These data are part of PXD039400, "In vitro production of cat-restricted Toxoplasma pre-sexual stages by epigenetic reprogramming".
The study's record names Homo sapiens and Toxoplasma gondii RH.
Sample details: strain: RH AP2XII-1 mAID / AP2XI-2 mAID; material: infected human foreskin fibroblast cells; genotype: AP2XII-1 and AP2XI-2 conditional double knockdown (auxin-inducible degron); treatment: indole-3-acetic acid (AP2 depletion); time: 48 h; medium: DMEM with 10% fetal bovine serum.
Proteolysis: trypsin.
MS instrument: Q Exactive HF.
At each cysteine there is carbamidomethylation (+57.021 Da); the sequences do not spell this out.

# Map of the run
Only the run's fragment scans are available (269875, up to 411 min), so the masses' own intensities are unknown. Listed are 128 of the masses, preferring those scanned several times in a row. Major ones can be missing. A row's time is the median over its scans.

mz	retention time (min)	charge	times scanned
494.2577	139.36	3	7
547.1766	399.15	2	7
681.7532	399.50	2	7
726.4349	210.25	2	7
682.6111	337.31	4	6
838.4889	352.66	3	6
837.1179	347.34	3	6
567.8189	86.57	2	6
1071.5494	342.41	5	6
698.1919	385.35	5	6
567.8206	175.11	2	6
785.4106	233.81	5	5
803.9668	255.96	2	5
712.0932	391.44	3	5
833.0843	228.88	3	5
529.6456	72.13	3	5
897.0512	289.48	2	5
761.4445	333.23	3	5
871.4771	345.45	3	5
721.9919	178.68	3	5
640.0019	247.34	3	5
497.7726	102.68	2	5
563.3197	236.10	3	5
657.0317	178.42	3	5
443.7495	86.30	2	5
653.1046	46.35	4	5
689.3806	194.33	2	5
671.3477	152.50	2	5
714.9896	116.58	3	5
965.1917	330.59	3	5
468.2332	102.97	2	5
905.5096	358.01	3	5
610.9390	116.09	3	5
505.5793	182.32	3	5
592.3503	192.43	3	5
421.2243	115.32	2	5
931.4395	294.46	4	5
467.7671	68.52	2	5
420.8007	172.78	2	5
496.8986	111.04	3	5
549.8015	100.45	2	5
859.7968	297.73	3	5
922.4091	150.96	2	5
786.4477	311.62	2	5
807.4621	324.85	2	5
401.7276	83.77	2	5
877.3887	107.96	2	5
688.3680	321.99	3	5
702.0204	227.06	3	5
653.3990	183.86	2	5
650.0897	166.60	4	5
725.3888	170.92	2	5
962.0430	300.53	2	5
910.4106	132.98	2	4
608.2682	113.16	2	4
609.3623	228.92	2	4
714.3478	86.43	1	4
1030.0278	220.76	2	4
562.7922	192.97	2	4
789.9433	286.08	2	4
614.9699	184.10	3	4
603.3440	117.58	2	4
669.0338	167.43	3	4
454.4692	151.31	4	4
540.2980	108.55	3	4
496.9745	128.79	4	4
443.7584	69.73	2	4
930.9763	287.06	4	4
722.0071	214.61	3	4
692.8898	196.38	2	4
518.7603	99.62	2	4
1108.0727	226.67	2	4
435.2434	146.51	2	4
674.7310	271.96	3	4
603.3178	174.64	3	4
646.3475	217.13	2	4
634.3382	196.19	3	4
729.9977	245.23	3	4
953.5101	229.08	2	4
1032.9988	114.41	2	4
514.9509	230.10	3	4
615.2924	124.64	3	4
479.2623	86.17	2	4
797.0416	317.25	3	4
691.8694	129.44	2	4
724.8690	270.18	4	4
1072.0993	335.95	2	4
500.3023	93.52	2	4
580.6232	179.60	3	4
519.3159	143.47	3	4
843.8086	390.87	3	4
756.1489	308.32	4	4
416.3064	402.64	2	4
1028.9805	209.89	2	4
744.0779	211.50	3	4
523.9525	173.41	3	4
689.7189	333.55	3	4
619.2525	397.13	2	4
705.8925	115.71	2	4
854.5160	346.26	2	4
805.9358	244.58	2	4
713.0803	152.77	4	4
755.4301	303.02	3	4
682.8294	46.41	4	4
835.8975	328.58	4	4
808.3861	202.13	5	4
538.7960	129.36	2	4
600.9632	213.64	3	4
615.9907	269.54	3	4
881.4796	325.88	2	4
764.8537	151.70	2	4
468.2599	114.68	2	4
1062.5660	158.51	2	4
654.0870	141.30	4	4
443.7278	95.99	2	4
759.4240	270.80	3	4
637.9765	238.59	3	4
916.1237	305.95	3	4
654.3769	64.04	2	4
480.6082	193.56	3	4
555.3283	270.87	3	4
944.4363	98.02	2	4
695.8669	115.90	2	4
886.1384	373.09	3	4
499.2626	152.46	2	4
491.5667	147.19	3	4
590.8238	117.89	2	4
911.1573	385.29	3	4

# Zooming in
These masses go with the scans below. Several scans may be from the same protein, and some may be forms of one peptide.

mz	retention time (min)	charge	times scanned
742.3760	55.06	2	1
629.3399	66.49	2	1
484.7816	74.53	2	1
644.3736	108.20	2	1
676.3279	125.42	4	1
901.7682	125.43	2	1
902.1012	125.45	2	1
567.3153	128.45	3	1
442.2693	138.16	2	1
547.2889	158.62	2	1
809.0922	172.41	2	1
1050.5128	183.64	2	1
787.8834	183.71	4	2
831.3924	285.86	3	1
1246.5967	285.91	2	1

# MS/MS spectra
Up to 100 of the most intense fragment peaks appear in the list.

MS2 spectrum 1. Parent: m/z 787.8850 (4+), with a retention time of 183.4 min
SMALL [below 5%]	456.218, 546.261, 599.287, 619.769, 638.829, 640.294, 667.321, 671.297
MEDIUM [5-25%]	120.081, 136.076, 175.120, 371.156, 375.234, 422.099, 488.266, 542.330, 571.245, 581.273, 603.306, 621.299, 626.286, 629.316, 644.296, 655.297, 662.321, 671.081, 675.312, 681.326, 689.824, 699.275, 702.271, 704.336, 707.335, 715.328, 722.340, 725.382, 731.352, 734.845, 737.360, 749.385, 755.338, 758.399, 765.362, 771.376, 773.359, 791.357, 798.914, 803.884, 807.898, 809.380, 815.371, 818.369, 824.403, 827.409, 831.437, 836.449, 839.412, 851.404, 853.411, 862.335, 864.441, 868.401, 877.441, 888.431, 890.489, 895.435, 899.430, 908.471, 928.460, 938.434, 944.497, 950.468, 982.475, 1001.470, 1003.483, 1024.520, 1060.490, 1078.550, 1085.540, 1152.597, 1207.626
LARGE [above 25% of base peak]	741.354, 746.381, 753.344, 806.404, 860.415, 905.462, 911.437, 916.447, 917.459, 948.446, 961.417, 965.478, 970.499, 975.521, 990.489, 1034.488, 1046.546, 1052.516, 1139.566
Sequence: EHSAPVTSSCLFLLDSGAHYAVGGTTDVTR, very likely
Protein: Creatinase domain-containing protein (TGVEG_261600, V4ZDK2, Toxoplasma gondii)
Ions assigned:
y1 175.120
y3 375.234
y7 749.385
y8 806.404
y9 905.462
y11 1139.566
y12^2 638.829
y16^2 803.884
y17^2 860.415
y19^2 990.489
b6 621.299
b7 722.340
b8 809.380
b25^3 853.411
y9-NH3 888.431
y15-H2O^2 737.360
y17-H2O^2 851.404
b7-H2O 704.336
b8-H2O 791.357
F immonium 120.081
Y immonium 136.076

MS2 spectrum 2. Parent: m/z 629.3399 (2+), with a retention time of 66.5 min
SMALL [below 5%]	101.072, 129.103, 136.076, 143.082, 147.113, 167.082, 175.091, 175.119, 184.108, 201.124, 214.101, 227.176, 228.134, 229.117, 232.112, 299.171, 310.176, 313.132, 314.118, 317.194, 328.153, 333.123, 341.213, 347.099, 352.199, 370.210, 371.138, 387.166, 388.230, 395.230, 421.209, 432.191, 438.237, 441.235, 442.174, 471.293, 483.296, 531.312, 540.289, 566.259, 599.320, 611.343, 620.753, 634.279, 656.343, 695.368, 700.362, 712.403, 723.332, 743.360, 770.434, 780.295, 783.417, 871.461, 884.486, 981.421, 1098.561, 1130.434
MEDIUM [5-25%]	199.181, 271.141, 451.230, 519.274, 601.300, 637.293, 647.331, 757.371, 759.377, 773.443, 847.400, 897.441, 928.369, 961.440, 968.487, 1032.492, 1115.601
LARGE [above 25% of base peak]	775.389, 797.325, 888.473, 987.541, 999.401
Sequence: AAQVLQQMAAAR, near certain
Protein: a variant or close relative of Creatinase domain-containing protein (TGVEG_261600, V4ZDK2, Toxoplasma gondii)
Ions assigned:
y1 175.119
y3 317.194
y4 388.230
y5 519.274
y6 647.331
y7 775.389
y8 888.473
y9 987.541
y10 1115.601
b2 143.082
b3 271.141
b4 370.210
b5 483.296
b4-H2O 352.199
internal-QV 228.134
internal-AQV 299.171
Q immonium 101.072
Likely also present: QMAMCADFER [z=2] - y3 451.230, y4 566.259, y5 637.293, y6 797.325, y7 928.369, y8 999.401

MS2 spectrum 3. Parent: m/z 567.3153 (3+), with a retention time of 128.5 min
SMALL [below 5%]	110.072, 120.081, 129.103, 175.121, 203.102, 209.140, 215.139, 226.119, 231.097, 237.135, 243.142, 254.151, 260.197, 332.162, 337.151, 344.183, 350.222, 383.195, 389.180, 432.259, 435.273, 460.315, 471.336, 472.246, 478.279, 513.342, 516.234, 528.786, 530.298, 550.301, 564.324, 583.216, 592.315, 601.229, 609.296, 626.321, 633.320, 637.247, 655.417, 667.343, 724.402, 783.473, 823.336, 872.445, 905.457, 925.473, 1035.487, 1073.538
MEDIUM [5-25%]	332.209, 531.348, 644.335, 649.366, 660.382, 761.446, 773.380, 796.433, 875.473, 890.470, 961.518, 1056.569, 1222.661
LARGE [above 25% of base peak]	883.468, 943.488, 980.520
Sequence: HVLQNKPSFVDFIR, near certain
Protein: Creatinase domain-containing protein (TGVEG_261600, V4ZDK2, Toxoplasma gondii)
Ions assigned:
y1 175.121
y3 435.273
y4 550.301
y5 649.366
y6 796.433
y7 883.468
y8 980.520
y10 1222.661
b2 237.135
b3 350.222
b4 478.279
b5 592.315
y11-NH3^2 667.343
b3-H2O 332.209
a2 209.140
a5 564.324
internal-PSF 332.162
H immonium 110.072
F immonium 120.081
Likely also present: EAVTEILGIEPDREK [z=3] - y3 432.259, y5 644.335, y6 773.380, y8 943.488, y9 1056.569

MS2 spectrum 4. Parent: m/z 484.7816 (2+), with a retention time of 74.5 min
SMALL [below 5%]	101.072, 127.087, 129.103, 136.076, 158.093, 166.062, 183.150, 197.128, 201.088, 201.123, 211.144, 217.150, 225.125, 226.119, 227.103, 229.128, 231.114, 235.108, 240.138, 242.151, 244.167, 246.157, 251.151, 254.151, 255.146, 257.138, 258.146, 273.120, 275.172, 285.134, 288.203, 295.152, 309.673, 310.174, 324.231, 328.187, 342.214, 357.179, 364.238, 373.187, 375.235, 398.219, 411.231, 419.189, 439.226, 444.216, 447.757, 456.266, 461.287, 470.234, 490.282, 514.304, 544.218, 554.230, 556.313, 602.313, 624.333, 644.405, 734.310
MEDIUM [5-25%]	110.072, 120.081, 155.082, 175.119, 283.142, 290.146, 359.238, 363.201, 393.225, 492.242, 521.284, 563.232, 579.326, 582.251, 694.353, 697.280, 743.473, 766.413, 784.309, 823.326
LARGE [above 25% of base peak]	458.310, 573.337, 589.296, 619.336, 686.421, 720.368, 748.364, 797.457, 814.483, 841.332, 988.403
Sequence: GPQLDVLAR, near certain
Protein: Creatinase domain-containing protein (TGVEG_261600, V4ZDK2, Toxoplasma gondii)
Ions assigned:
y1 175.119
y2 246.157
y3 359.238
y4 458.310
y5 573.337
y6 686.421
y7 814.483
y8^2 456.266
b2 155.082
b3 283.142
y1-NH3 158.093
y2-NH3 229.128
y3-NH3 342.214
y5-NH3 556.313
y7-NH3 797.457
y8-NH3^2 447.757
a2 127.087
a3 255.146
internal-LDV 328.187
internal-QLD 357.179
Q immonium 101.072

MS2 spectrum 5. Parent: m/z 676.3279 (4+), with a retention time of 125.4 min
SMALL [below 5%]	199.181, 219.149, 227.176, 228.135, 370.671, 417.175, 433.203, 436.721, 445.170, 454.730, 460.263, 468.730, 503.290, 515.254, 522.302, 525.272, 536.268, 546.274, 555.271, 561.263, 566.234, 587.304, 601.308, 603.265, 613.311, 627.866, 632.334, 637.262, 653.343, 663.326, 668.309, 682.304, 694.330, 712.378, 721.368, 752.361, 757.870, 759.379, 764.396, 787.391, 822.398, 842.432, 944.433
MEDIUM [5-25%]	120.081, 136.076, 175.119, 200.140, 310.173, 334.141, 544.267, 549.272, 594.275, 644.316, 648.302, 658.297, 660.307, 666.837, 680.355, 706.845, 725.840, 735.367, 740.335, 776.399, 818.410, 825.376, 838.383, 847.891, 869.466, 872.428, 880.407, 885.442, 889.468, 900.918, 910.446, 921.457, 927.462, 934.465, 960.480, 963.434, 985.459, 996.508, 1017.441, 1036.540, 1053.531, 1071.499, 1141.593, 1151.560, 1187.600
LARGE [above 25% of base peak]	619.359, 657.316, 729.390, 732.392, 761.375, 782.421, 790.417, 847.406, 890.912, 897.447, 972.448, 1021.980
Sequence: NLDAFVVYSGDAHGSEIPAPSDERR, near certain
Protein: Creatinase domain-containing protein (TGVEG_261600, V4ZDK2, Toxoplasma gondii)
Ions assigned:
y1 175.119
y3 460.263
y6 759.379
y8 927.462
y12^2 657.316
y14^2 761.375
y16^2 847.406
y17^2 890.912
y17^3 594.275
y19^2 1021.980
y20^2 1071.499
y22^3 787.391
b2 228.135
b5 561.263
b19^2 972.448
y5-H2O 644.316
y8-NH3 910.446
y10-H2O 1151.560
y14-H2O^2 752.361
y16-H2O^2 838.383
y18-H2O^2 963.434
a2 200.140
internal-DAF 334.141
F immonium 120.081
Y immonium 136.076
Likely also present: ICYEAETCVDYPALYR [z=3] - y4 522.302, y5 619.359, b5 637.262, y6 782.421, y7 897.447, y8 996.508

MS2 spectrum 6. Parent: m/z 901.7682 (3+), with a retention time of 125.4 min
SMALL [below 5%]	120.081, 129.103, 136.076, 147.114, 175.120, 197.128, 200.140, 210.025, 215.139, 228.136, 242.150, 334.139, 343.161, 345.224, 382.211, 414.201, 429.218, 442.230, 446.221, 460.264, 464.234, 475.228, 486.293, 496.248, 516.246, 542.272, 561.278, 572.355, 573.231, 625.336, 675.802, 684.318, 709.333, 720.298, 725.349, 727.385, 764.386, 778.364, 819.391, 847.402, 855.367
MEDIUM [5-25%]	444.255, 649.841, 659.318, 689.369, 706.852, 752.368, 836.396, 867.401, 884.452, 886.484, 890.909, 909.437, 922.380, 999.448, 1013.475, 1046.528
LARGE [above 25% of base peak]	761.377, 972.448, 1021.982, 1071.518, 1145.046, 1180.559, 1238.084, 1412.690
Sequence: NLDAFVVYSGDAHGSEIPAPSDERR picked at isotope +1, near certain
Protein: Creatinase domain-containing protein (TGVEG_261600, V4ZDK2, Toxoplasma gondii)
Ions assigned:
y1 175.120
y3 460.264
y8^2 464.234
y14^2 761.377
y16^2 847.402
y17^2 890.909
y19^2 1021.982
y20^2 1071.518
y21^2 1145.046
y22^2 1180.559
y23^2 1238.084
b2 228.136
b3 343.161
b4 414.201
b5 561.278
b19^2 972.448
y14-H2O^2 752.368
y19-NH3^2 1013.475
a2 200.140
internal-DAF 334.139
F immonium 120.081
Y immonium 136.076

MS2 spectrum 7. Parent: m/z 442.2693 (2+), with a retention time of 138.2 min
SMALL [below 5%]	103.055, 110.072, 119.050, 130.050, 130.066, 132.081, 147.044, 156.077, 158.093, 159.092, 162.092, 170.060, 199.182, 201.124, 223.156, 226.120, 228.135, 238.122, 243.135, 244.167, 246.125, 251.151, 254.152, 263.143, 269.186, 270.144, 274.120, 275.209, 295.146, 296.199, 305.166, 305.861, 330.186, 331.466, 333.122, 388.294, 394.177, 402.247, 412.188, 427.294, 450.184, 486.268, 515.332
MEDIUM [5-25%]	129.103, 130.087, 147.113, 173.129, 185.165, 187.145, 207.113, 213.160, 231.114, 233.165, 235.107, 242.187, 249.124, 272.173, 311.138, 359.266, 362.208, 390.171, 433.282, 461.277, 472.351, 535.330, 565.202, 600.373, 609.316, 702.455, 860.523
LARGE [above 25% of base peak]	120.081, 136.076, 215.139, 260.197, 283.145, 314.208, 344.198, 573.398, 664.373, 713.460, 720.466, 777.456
Sequence: YFTLVLK, near certain
Protein: Creatinase domain-containing protein (TGVEG_261600, V4ZDK2, Toxoplasma gondii)
Ions assigned:
y1 147.113
y2 260.197
y3 359.266
y4 472.351
y5 573.398
y6 720.466
b2 311.138
b3 412.188
y1-H2O 129.103
y1-NH3 130.087
y2-H2O 242.187
y6-H2O 702.455
b3-H2O 394.177
a2 283.145
internal-LV-CO 185.165
internal-TL-CO 187.145
internal-LV 213.160
internal-TL 215.139
internal-FT-H2O 231.114
internal-FT 249.124
internal-TLV-H2O 296.199
internal-TLV 314.208
internal-FTL-H2O 344.198
internal-FTL 362.208
internal-TLVL 427.294
internal-FTLV 461.277
F immonium 120.081
Y immonium 136.076
Likely also present: DSISFLEM(+15.99)LKK [z=3] - y2 275.209, y3 388.294, y4 535.330, y5 664.373, y6 777.456

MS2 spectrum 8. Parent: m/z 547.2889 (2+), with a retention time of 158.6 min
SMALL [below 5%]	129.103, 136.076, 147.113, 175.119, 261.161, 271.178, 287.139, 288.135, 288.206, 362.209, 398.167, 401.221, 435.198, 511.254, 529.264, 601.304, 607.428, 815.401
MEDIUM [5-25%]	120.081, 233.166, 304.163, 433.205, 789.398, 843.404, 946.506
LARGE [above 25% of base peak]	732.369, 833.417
Sequence: FLTWLEER, near certain
Protein: Creatinase domain-containing protein (TGVEG_261600, V4ZDK2, Toxoplasma gondii)
Ions assigned:
y1 175.119
y2 304.163
y3 433.205
y5 732.369
y6 833.417
y7 946.506
b2 261.161
b3 362.209
y2-NH3 287.139
y4-NH3 529.264
y6-H2O 815.401
a2 233.166
internal-TW 288.135
internal-LTW 401.221
F immonium 120.081

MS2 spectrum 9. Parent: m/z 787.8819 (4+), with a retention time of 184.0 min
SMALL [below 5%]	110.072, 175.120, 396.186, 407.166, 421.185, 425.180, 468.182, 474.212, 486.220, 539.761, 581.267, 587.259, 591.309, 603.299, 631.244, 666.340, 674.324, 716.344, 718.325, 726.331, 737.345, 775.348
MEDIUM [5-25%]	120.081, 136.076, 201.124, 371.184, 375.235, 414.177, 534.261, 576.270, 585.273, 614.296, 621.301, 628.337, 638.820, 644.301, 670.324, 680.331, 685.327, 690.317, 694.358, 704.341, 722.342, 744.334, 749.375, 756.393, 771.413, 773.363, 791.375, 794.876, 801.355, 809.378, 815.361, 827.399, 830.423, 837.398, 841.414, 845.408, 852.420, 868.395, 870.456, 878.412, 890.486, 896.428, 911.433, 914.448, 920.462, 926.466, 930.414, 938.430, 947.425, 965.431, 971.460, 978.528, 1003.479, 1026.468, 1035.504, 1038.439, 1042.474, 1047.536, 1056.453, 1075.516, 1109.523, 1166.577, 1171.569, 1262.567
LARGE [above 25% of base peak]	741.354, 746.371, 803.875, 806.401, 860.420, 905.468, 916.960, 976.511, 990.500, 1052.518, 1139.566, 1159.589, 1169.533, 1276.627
Same precursor as scan 1. The peaks in common include that scan's y7, y8, y9, y11, y12^2, y16^2, y17^2 and y19^2.
Sequence: EHSAPVTSSCLFLLDSGAHYAVGGTTDVTR, near certain
Protein: Creatinase domain-containing protein (TGVEG_261600, V4ZDK2, Toxoplasma gondii)
Ions assigned:
y1 175.120
y3 375.235
y5 591.309
y7 749.375
y8 806.401
y9 905.468
y10 976.511
y11 1139.566
y12 1276.627
y12^2 638.820
y13^2 674.324
y15^2 746.371
y16^2 803.875
y17^2 860.420
y18^2 916.960
y19^2 990.500
b4 425.180
b6 621.301
b7 722.342
b8 809.378
b9 896.428
b10 1056.453
b11 1169.533
b11^2 585.273
y15-H2O^2 737.345
y16-H2O^2 794.876
b4-H2O 407.166
b6-H2O 603.299
b7-H2O 704.341
b8-H2O 791.375
b8-H2O^2 396.186
b9-H2O 878.412
b10-H2O 1038.439
b11-H2O^2 576.270
a7 694.358
internal-VT 201.124
H immonium 110.072
F immonium 120.081
Y immonium 136.076

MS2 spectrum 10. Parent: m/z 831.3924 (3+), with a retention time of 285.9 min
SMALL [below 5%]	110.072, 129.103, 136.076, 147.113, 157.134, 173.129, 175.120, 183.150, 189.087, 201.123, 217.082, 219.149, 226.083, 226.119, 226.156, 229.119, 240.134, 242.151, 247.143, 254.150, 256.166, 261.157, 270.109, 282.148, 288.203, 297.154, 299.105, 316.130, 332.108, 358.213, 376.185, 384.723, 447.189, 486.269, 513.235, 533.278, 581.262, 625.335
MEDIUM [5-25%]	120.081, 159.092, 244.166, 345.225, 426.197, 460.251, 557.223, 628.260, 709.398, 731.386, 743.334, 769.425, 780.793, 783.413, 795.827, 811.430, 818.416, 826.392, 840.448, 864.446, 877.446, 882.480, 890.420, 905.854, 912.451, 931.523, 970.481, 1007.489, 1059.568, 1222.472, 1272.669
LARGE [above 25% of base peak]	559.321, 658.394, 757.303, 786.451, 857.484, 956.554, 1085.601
Sequence: SEDPQAESFTEWEVAQVVDGLR, near certain
Protein: Creatinase domain-containing protein (TGVEG_261600, V4ZDK2, Toxoplasma gondii)
Ions assigned:
y1 175.120
y2 288.203
y3 345.225
y4 460.251
y5 559.321
y6 658.394
y7 786.451
y8 857.484
y9 956.554
y10 1085.601
b2 217.082
b3 332.108
b5 557.223
b6 628.260
b7 757.303
y7-NH3 769.425
y7-H2O^2 384.723
y8-NH3 840.448
a2 189.087
internal-EV-CO 201.123
internal-PQ 226.119
internal-EV 229.119
internal-PQA 297.154
internal-EW 316.130
internal-PQAE 426.197
internal-PQAES 513.235
F immonium 120.081
W immonium 159.092

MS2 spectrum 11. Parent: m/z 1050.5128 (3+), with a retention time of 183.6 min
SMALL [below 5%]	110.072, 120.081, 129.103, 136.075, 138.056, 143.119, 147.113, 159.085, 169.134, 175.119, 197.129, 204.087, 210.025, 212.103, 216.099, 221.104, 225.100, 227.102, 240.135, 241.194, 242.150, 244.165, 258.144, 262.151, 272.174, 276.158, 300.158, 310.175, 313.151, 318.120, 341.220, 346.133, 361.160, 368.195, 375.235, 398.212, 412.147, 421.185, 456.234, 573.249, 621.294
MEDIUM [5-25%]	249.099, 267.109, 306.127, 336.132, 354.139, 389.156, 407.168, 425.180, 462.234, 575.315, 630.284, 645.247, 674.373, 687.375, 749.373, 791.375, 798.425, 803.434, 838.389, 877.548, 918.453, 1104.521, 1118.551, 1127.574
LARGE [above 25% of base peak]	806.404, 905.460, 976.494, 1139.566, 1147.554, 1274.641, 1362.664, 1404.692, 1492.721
Sequence: EHSAPVTSSCLFLLDSGAHYAVGGTTDVTR picked at isotope +1, very likely
Protein: Creatinase domain-containing protein (TGVEG_261600, V4ZDK2, Toxoplasma gondii)
Ions assigned:
y1 175.119
y3 375.235
y7 749.373
y8 806.404
y9 905.460
y10 976.494
y11 1139.566
y14 1404.692
y26^2 1362.664
b2 267.109
b3 354.139
b4 425.180
b6 621.294
y21-NH3^2 1118.551
b2-H2O 249.099
b3-H2O 336.132
b4-H2O 407.168
b4-H2O^2 204.087
b8-H2O 791.375
internal-PV-CO 169.134
internal-PV 197.129
internal-SGA 216.099
H immonium 110.072
F immonium 120.081
Y immonium 136.075

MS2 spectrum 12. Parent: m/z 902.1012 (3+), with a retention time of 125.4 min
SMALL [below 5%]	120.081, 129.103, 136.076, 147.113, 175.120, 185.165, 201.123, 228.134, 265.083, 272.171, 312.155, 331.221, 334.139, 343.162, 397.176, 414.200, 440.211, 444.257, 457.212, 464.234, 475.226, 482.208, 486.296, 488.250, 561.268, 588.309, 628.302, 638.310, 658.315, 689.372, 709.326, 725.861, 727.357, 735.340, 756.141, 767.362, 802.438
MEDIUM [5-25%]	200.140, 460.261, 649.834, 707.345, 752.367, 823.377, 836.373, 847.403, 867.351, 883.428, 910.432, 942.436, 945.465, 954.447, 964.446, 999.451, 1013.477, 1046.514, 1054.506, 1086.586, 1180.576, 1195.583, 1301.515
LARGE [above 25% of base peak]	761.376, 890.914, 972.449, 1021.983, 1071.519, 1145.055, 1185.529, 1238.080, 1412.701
Sequence: NLDAFVVYSGDAHGSEIPAPSDERR picked at isotope +2, near certain
Protein: Creatinase domain-containing protein (TGVEG_261600, V4ZDK2, Toxoplasma gondii)
Ions assigned:
y1 175.120
y2 331.221
y3 460.261
y8^2 464.234
y13^2 725.861
y14^2 761.376
y16^2 847.403
y17^2 890.914
y19^2 1021.983
y20^2 1071.519
y21^2 1145.055
y22^2 1180.576
y23^2 1238.080
b2 228.134
b3 343.162
b4 414.200
b5 561.268
b15^2 767.362
b19^2 972.449
y8-NH3 910.432
y14-H2O^2 752.367
y19-NH3^2 1013.477
b4-NH3 397.176
a2 200.140
internal-DAF 334.139
F immonium 120.081
Y immonium 136.076

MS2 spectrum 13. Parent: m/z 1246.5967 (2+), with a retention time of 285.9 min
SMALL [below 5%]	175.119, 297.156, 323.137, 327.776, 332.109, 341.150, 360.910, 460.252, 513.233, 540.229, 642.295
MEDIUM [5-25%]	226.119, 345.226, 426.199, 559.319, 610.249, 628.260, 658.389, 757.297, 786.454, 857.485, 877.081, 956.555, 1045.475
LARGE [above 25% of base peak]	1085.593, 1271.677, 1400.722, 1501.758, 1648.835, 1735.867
The same neutral mass as scan 10, at another charge and at about the same time. Shared peaks include scan 10's y3, y4, y5, y6, y7, y8, y9 and y10.
Sequence: SEDPQAESFTEWEVAQVVDGLR, very likely
Protein: Creatinase domain-containing protein (TGVEG_261600, V4ZDK2, Toxoplasma gondii)
Ions assigned:
y1 175.119
y3 345.226
y4 460.252
y5 559.319
y6 658.389
y7 786.454
y8 857.485
y9 956.555
y10 1085.593
y11 1271.677
y12 1400.722
y13 1501.758
y14 1648.835
y15 1735.867
b3 332.109
b6 628.260
b7 757.297
b6-H2O 610.249
internal-PQ 226.119
internal-PQA 297.156
internal-PQAE 426.199
internal-PQAES 513.233

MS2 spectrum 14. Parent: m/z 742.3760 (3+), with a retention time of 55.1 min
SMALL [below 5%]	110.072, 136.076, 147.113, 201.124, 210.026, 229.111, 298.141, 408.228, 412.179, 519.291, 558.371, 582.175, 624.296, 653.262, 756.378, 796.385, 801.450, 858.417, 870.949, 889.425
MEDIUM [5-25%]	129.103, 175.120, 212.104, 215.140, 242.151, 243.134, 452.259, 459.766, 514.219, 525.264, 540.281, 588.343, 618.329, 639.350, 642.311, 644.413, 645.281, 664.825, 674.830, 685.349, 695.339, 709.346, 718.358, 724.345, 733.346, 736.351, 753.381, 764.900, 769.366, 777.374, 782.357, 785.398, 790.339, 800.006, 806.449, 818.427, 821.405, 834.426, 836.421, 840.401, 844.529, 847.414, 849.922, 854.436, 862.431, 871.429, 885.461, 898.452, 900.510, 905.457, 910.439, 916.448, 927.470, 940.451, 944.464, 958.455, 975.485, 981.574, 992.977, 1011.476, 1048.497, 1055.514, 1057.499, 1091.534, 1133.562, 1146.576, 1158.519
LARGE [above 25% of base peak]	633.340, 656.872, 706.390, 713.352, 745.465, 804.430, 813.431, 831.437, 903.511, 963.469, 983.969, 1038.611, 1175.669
Sequence: NPAELEGM(+15.99)KEAHVQDGVALAK picked at isotope +2, toss-up
Protein: Creatinase domain-containing protein (TGVEG_261600, V4ZDK2, Toxoplasma gondii), if the peptide is right
Ions assigned:
y1 147.113
y6 558.371
y8 801.450
y9 900.510
y10^2 519.291
y15^2 785.398
y16^2 849.922
b2 212.104
b4 412.179
b5 525.264
y1-H2O 129.103
y2-NH3 201.124
H immonium 110.072

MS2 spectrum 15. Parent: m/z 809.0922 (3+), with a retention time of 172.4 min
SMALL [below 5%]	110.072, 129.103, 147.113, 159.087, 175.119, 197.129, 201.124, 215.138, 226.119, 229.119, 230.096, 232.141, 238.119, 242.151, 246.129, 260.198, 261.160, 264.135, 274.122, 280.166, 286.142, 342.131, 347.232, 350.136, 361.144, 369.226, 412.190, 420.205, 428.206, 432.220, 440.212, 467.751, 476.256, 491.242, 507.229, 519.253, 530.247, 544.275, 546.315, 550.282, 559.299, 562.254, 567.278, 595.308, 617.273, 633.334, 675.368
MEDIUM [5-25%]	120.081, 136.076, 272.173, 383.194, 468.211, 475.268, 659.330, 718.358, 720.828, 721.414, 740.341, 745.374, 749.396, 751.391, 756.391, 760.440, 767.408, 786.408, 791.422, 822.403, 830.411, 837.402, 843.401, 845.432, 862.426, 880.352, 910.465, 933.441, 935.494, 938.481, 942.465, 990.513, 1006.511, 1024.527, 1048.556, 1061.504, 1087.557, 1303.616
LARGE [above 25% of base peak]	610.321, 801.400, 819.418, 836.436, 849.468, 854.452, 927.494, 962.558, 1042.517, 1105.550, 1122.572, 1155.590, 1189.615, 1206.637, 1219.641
Sequence: QLLHAGFSPPSAPCLGASSSLSLK, near certain
Protein: Creatinase domain-containing protein (TGVEG_261600, V4ZDK2, Toxoplasma gondii)
Ions assigned:
y1 147.113
y2 260.198
y3 347.232
y7 721.414
y9 849.468
y10 962.558
y11 1122.572
y12 1219.641
y12^2 610.321
y16^2 786.408
b2 242.151
b7 767.408
b8 854.452
b9^2 476.256
b10 1048.556
b12 1206.637
y1-H2O 129.103
y11-NH3 1105.550
b4-NH3 475.268
b7-H2O 749.396
b8-H2O 836.436
b9-NH3^2 467.751
b11-H2O^2 559.299
b12-NH3 1189.615
b12-NH3^2 595.308
internal-SL 201.124
internal-CL-CO 246.129
internal-CL 274.122
H immonium 110.072
F immonium 120.081

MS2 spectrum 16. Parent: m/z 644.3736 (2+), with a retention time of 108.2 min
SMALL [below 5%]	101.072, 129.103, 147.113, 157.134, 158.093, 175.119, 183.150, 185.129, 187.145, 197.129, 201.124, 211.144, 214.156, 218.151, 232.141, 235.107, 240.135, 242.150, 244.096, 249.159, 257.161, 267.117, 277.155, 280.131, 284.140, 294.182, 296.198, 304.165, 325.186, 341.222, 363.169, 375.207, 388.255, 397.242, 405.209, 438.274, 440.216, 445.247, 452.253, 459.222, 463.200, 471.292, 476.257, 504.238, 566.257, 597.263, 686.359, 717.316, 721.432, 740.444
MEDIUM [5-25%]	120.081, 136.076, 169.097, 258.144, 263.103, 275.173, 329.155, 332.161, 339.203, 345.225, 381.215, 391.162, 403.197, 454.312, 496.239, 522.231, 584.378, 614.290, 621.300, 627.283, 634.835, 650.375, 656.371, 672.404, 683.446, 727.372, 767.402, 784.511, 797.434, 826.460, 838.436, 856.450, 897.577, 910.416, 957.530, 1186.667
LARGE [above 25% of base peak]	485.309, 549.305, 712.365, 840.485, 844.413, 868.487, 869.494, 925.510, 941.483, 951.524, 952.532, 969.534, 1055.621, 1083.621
Sequence: FDQLTVVPIQK, very likely
Protein: Creatinase domain-containing protein (TGVEG_261600, V4ZDK2, Toxoplasma gondii)
Ions assigned:
y1 147.113
y2 275.173
y3 388.255
y4 485.309
y5 584.378
y6 683.446
y8 897.577
b2 263.103
b3 391.162
y1-H2O 129.103
y2-H2O 257.161
y2-NH3 258.144
a2 235.107
a3 363.169
Q immonium 101.072
F immonium 120.081

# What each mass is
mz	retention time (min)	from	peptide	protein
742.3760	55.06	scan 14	NPAELEGM(+15.99)KEAHVQDGVALAK picked at isotope +2 (only a guess)	Creatinase domain-containing protein (V4ZDK2), if the peptide is right
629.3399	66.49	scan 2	AAQVLQQMAAAR	a variant or close relative of Creatinase domain-containing protein (V4ZDK2)
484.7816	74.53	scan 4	GPQLDVLAR	Creatinase domain-containing protein (V4ZDK2)
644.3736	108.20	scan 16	FDQLTVVPIQK	Creatinase domain-containing protein (V4ZDK2)
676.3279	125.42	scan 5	NLDAFVVYSGDAHGSEIPAPSDERR	Creatinase domain-containing protein (V4ZDK2)
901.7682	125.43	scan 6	NLDAFVVYSGDAHGSEIPAPSDERR picked at isotope +1	Creatinase domain-containing protein (V4ZDK2)
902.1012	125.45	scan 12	NLDAFVVYSGDAHGSEIPAPSDERR picked at isotope +2	Creatinase domain-containing protein (V4ZDK2)
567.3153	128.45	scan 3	HVLQNKPSFVDFIR	Creatinase domain-containing protein (V4ZDK2)
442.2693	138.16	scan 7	YFTLVLK	Creatinase domain-containing protein (V4ZDK2)
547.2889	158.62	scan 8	FLTWLEER	Creatinase domain-containing protein (V4ZDK2)
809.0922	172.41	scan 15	QLLHAGFSPPSAPCLGASSSLSLK	Creatinase domain-containing protein (V4ZDK2)
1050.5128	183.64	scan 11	EHSAPVTSSCLFLLDSGAHYAVGGTTDVTR picked at isotope +1	Creatinase domain-containing protein (V4ZDK2)
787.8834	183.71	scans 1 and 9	EHSAPVTSSCLFLLDSGAHYAVGGTTDVTR	Creatinase domain-containing protein (V4ZDK2)
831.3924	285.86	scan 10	SEDPQAESFTEWEVAQVVDGLR	Creatinase domain-containing protein (V4ZDK2)
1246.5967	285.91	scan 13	SEDPQAESFTEWEVAQVVDGLR	Creatinase domain-containing protein (V4ZDK2)

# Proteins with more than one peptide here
- Scans 1, 2, 3, 4, 5, 6, 7, 8, 9, 10, 11, 12, 13, 15 and 16: 10 peptides of Creatinase domain-containing protein (TGVEG_261600, V4ZDK2, Toxoplasma gondii) or of its close relatives. Scan 14 may belong here too.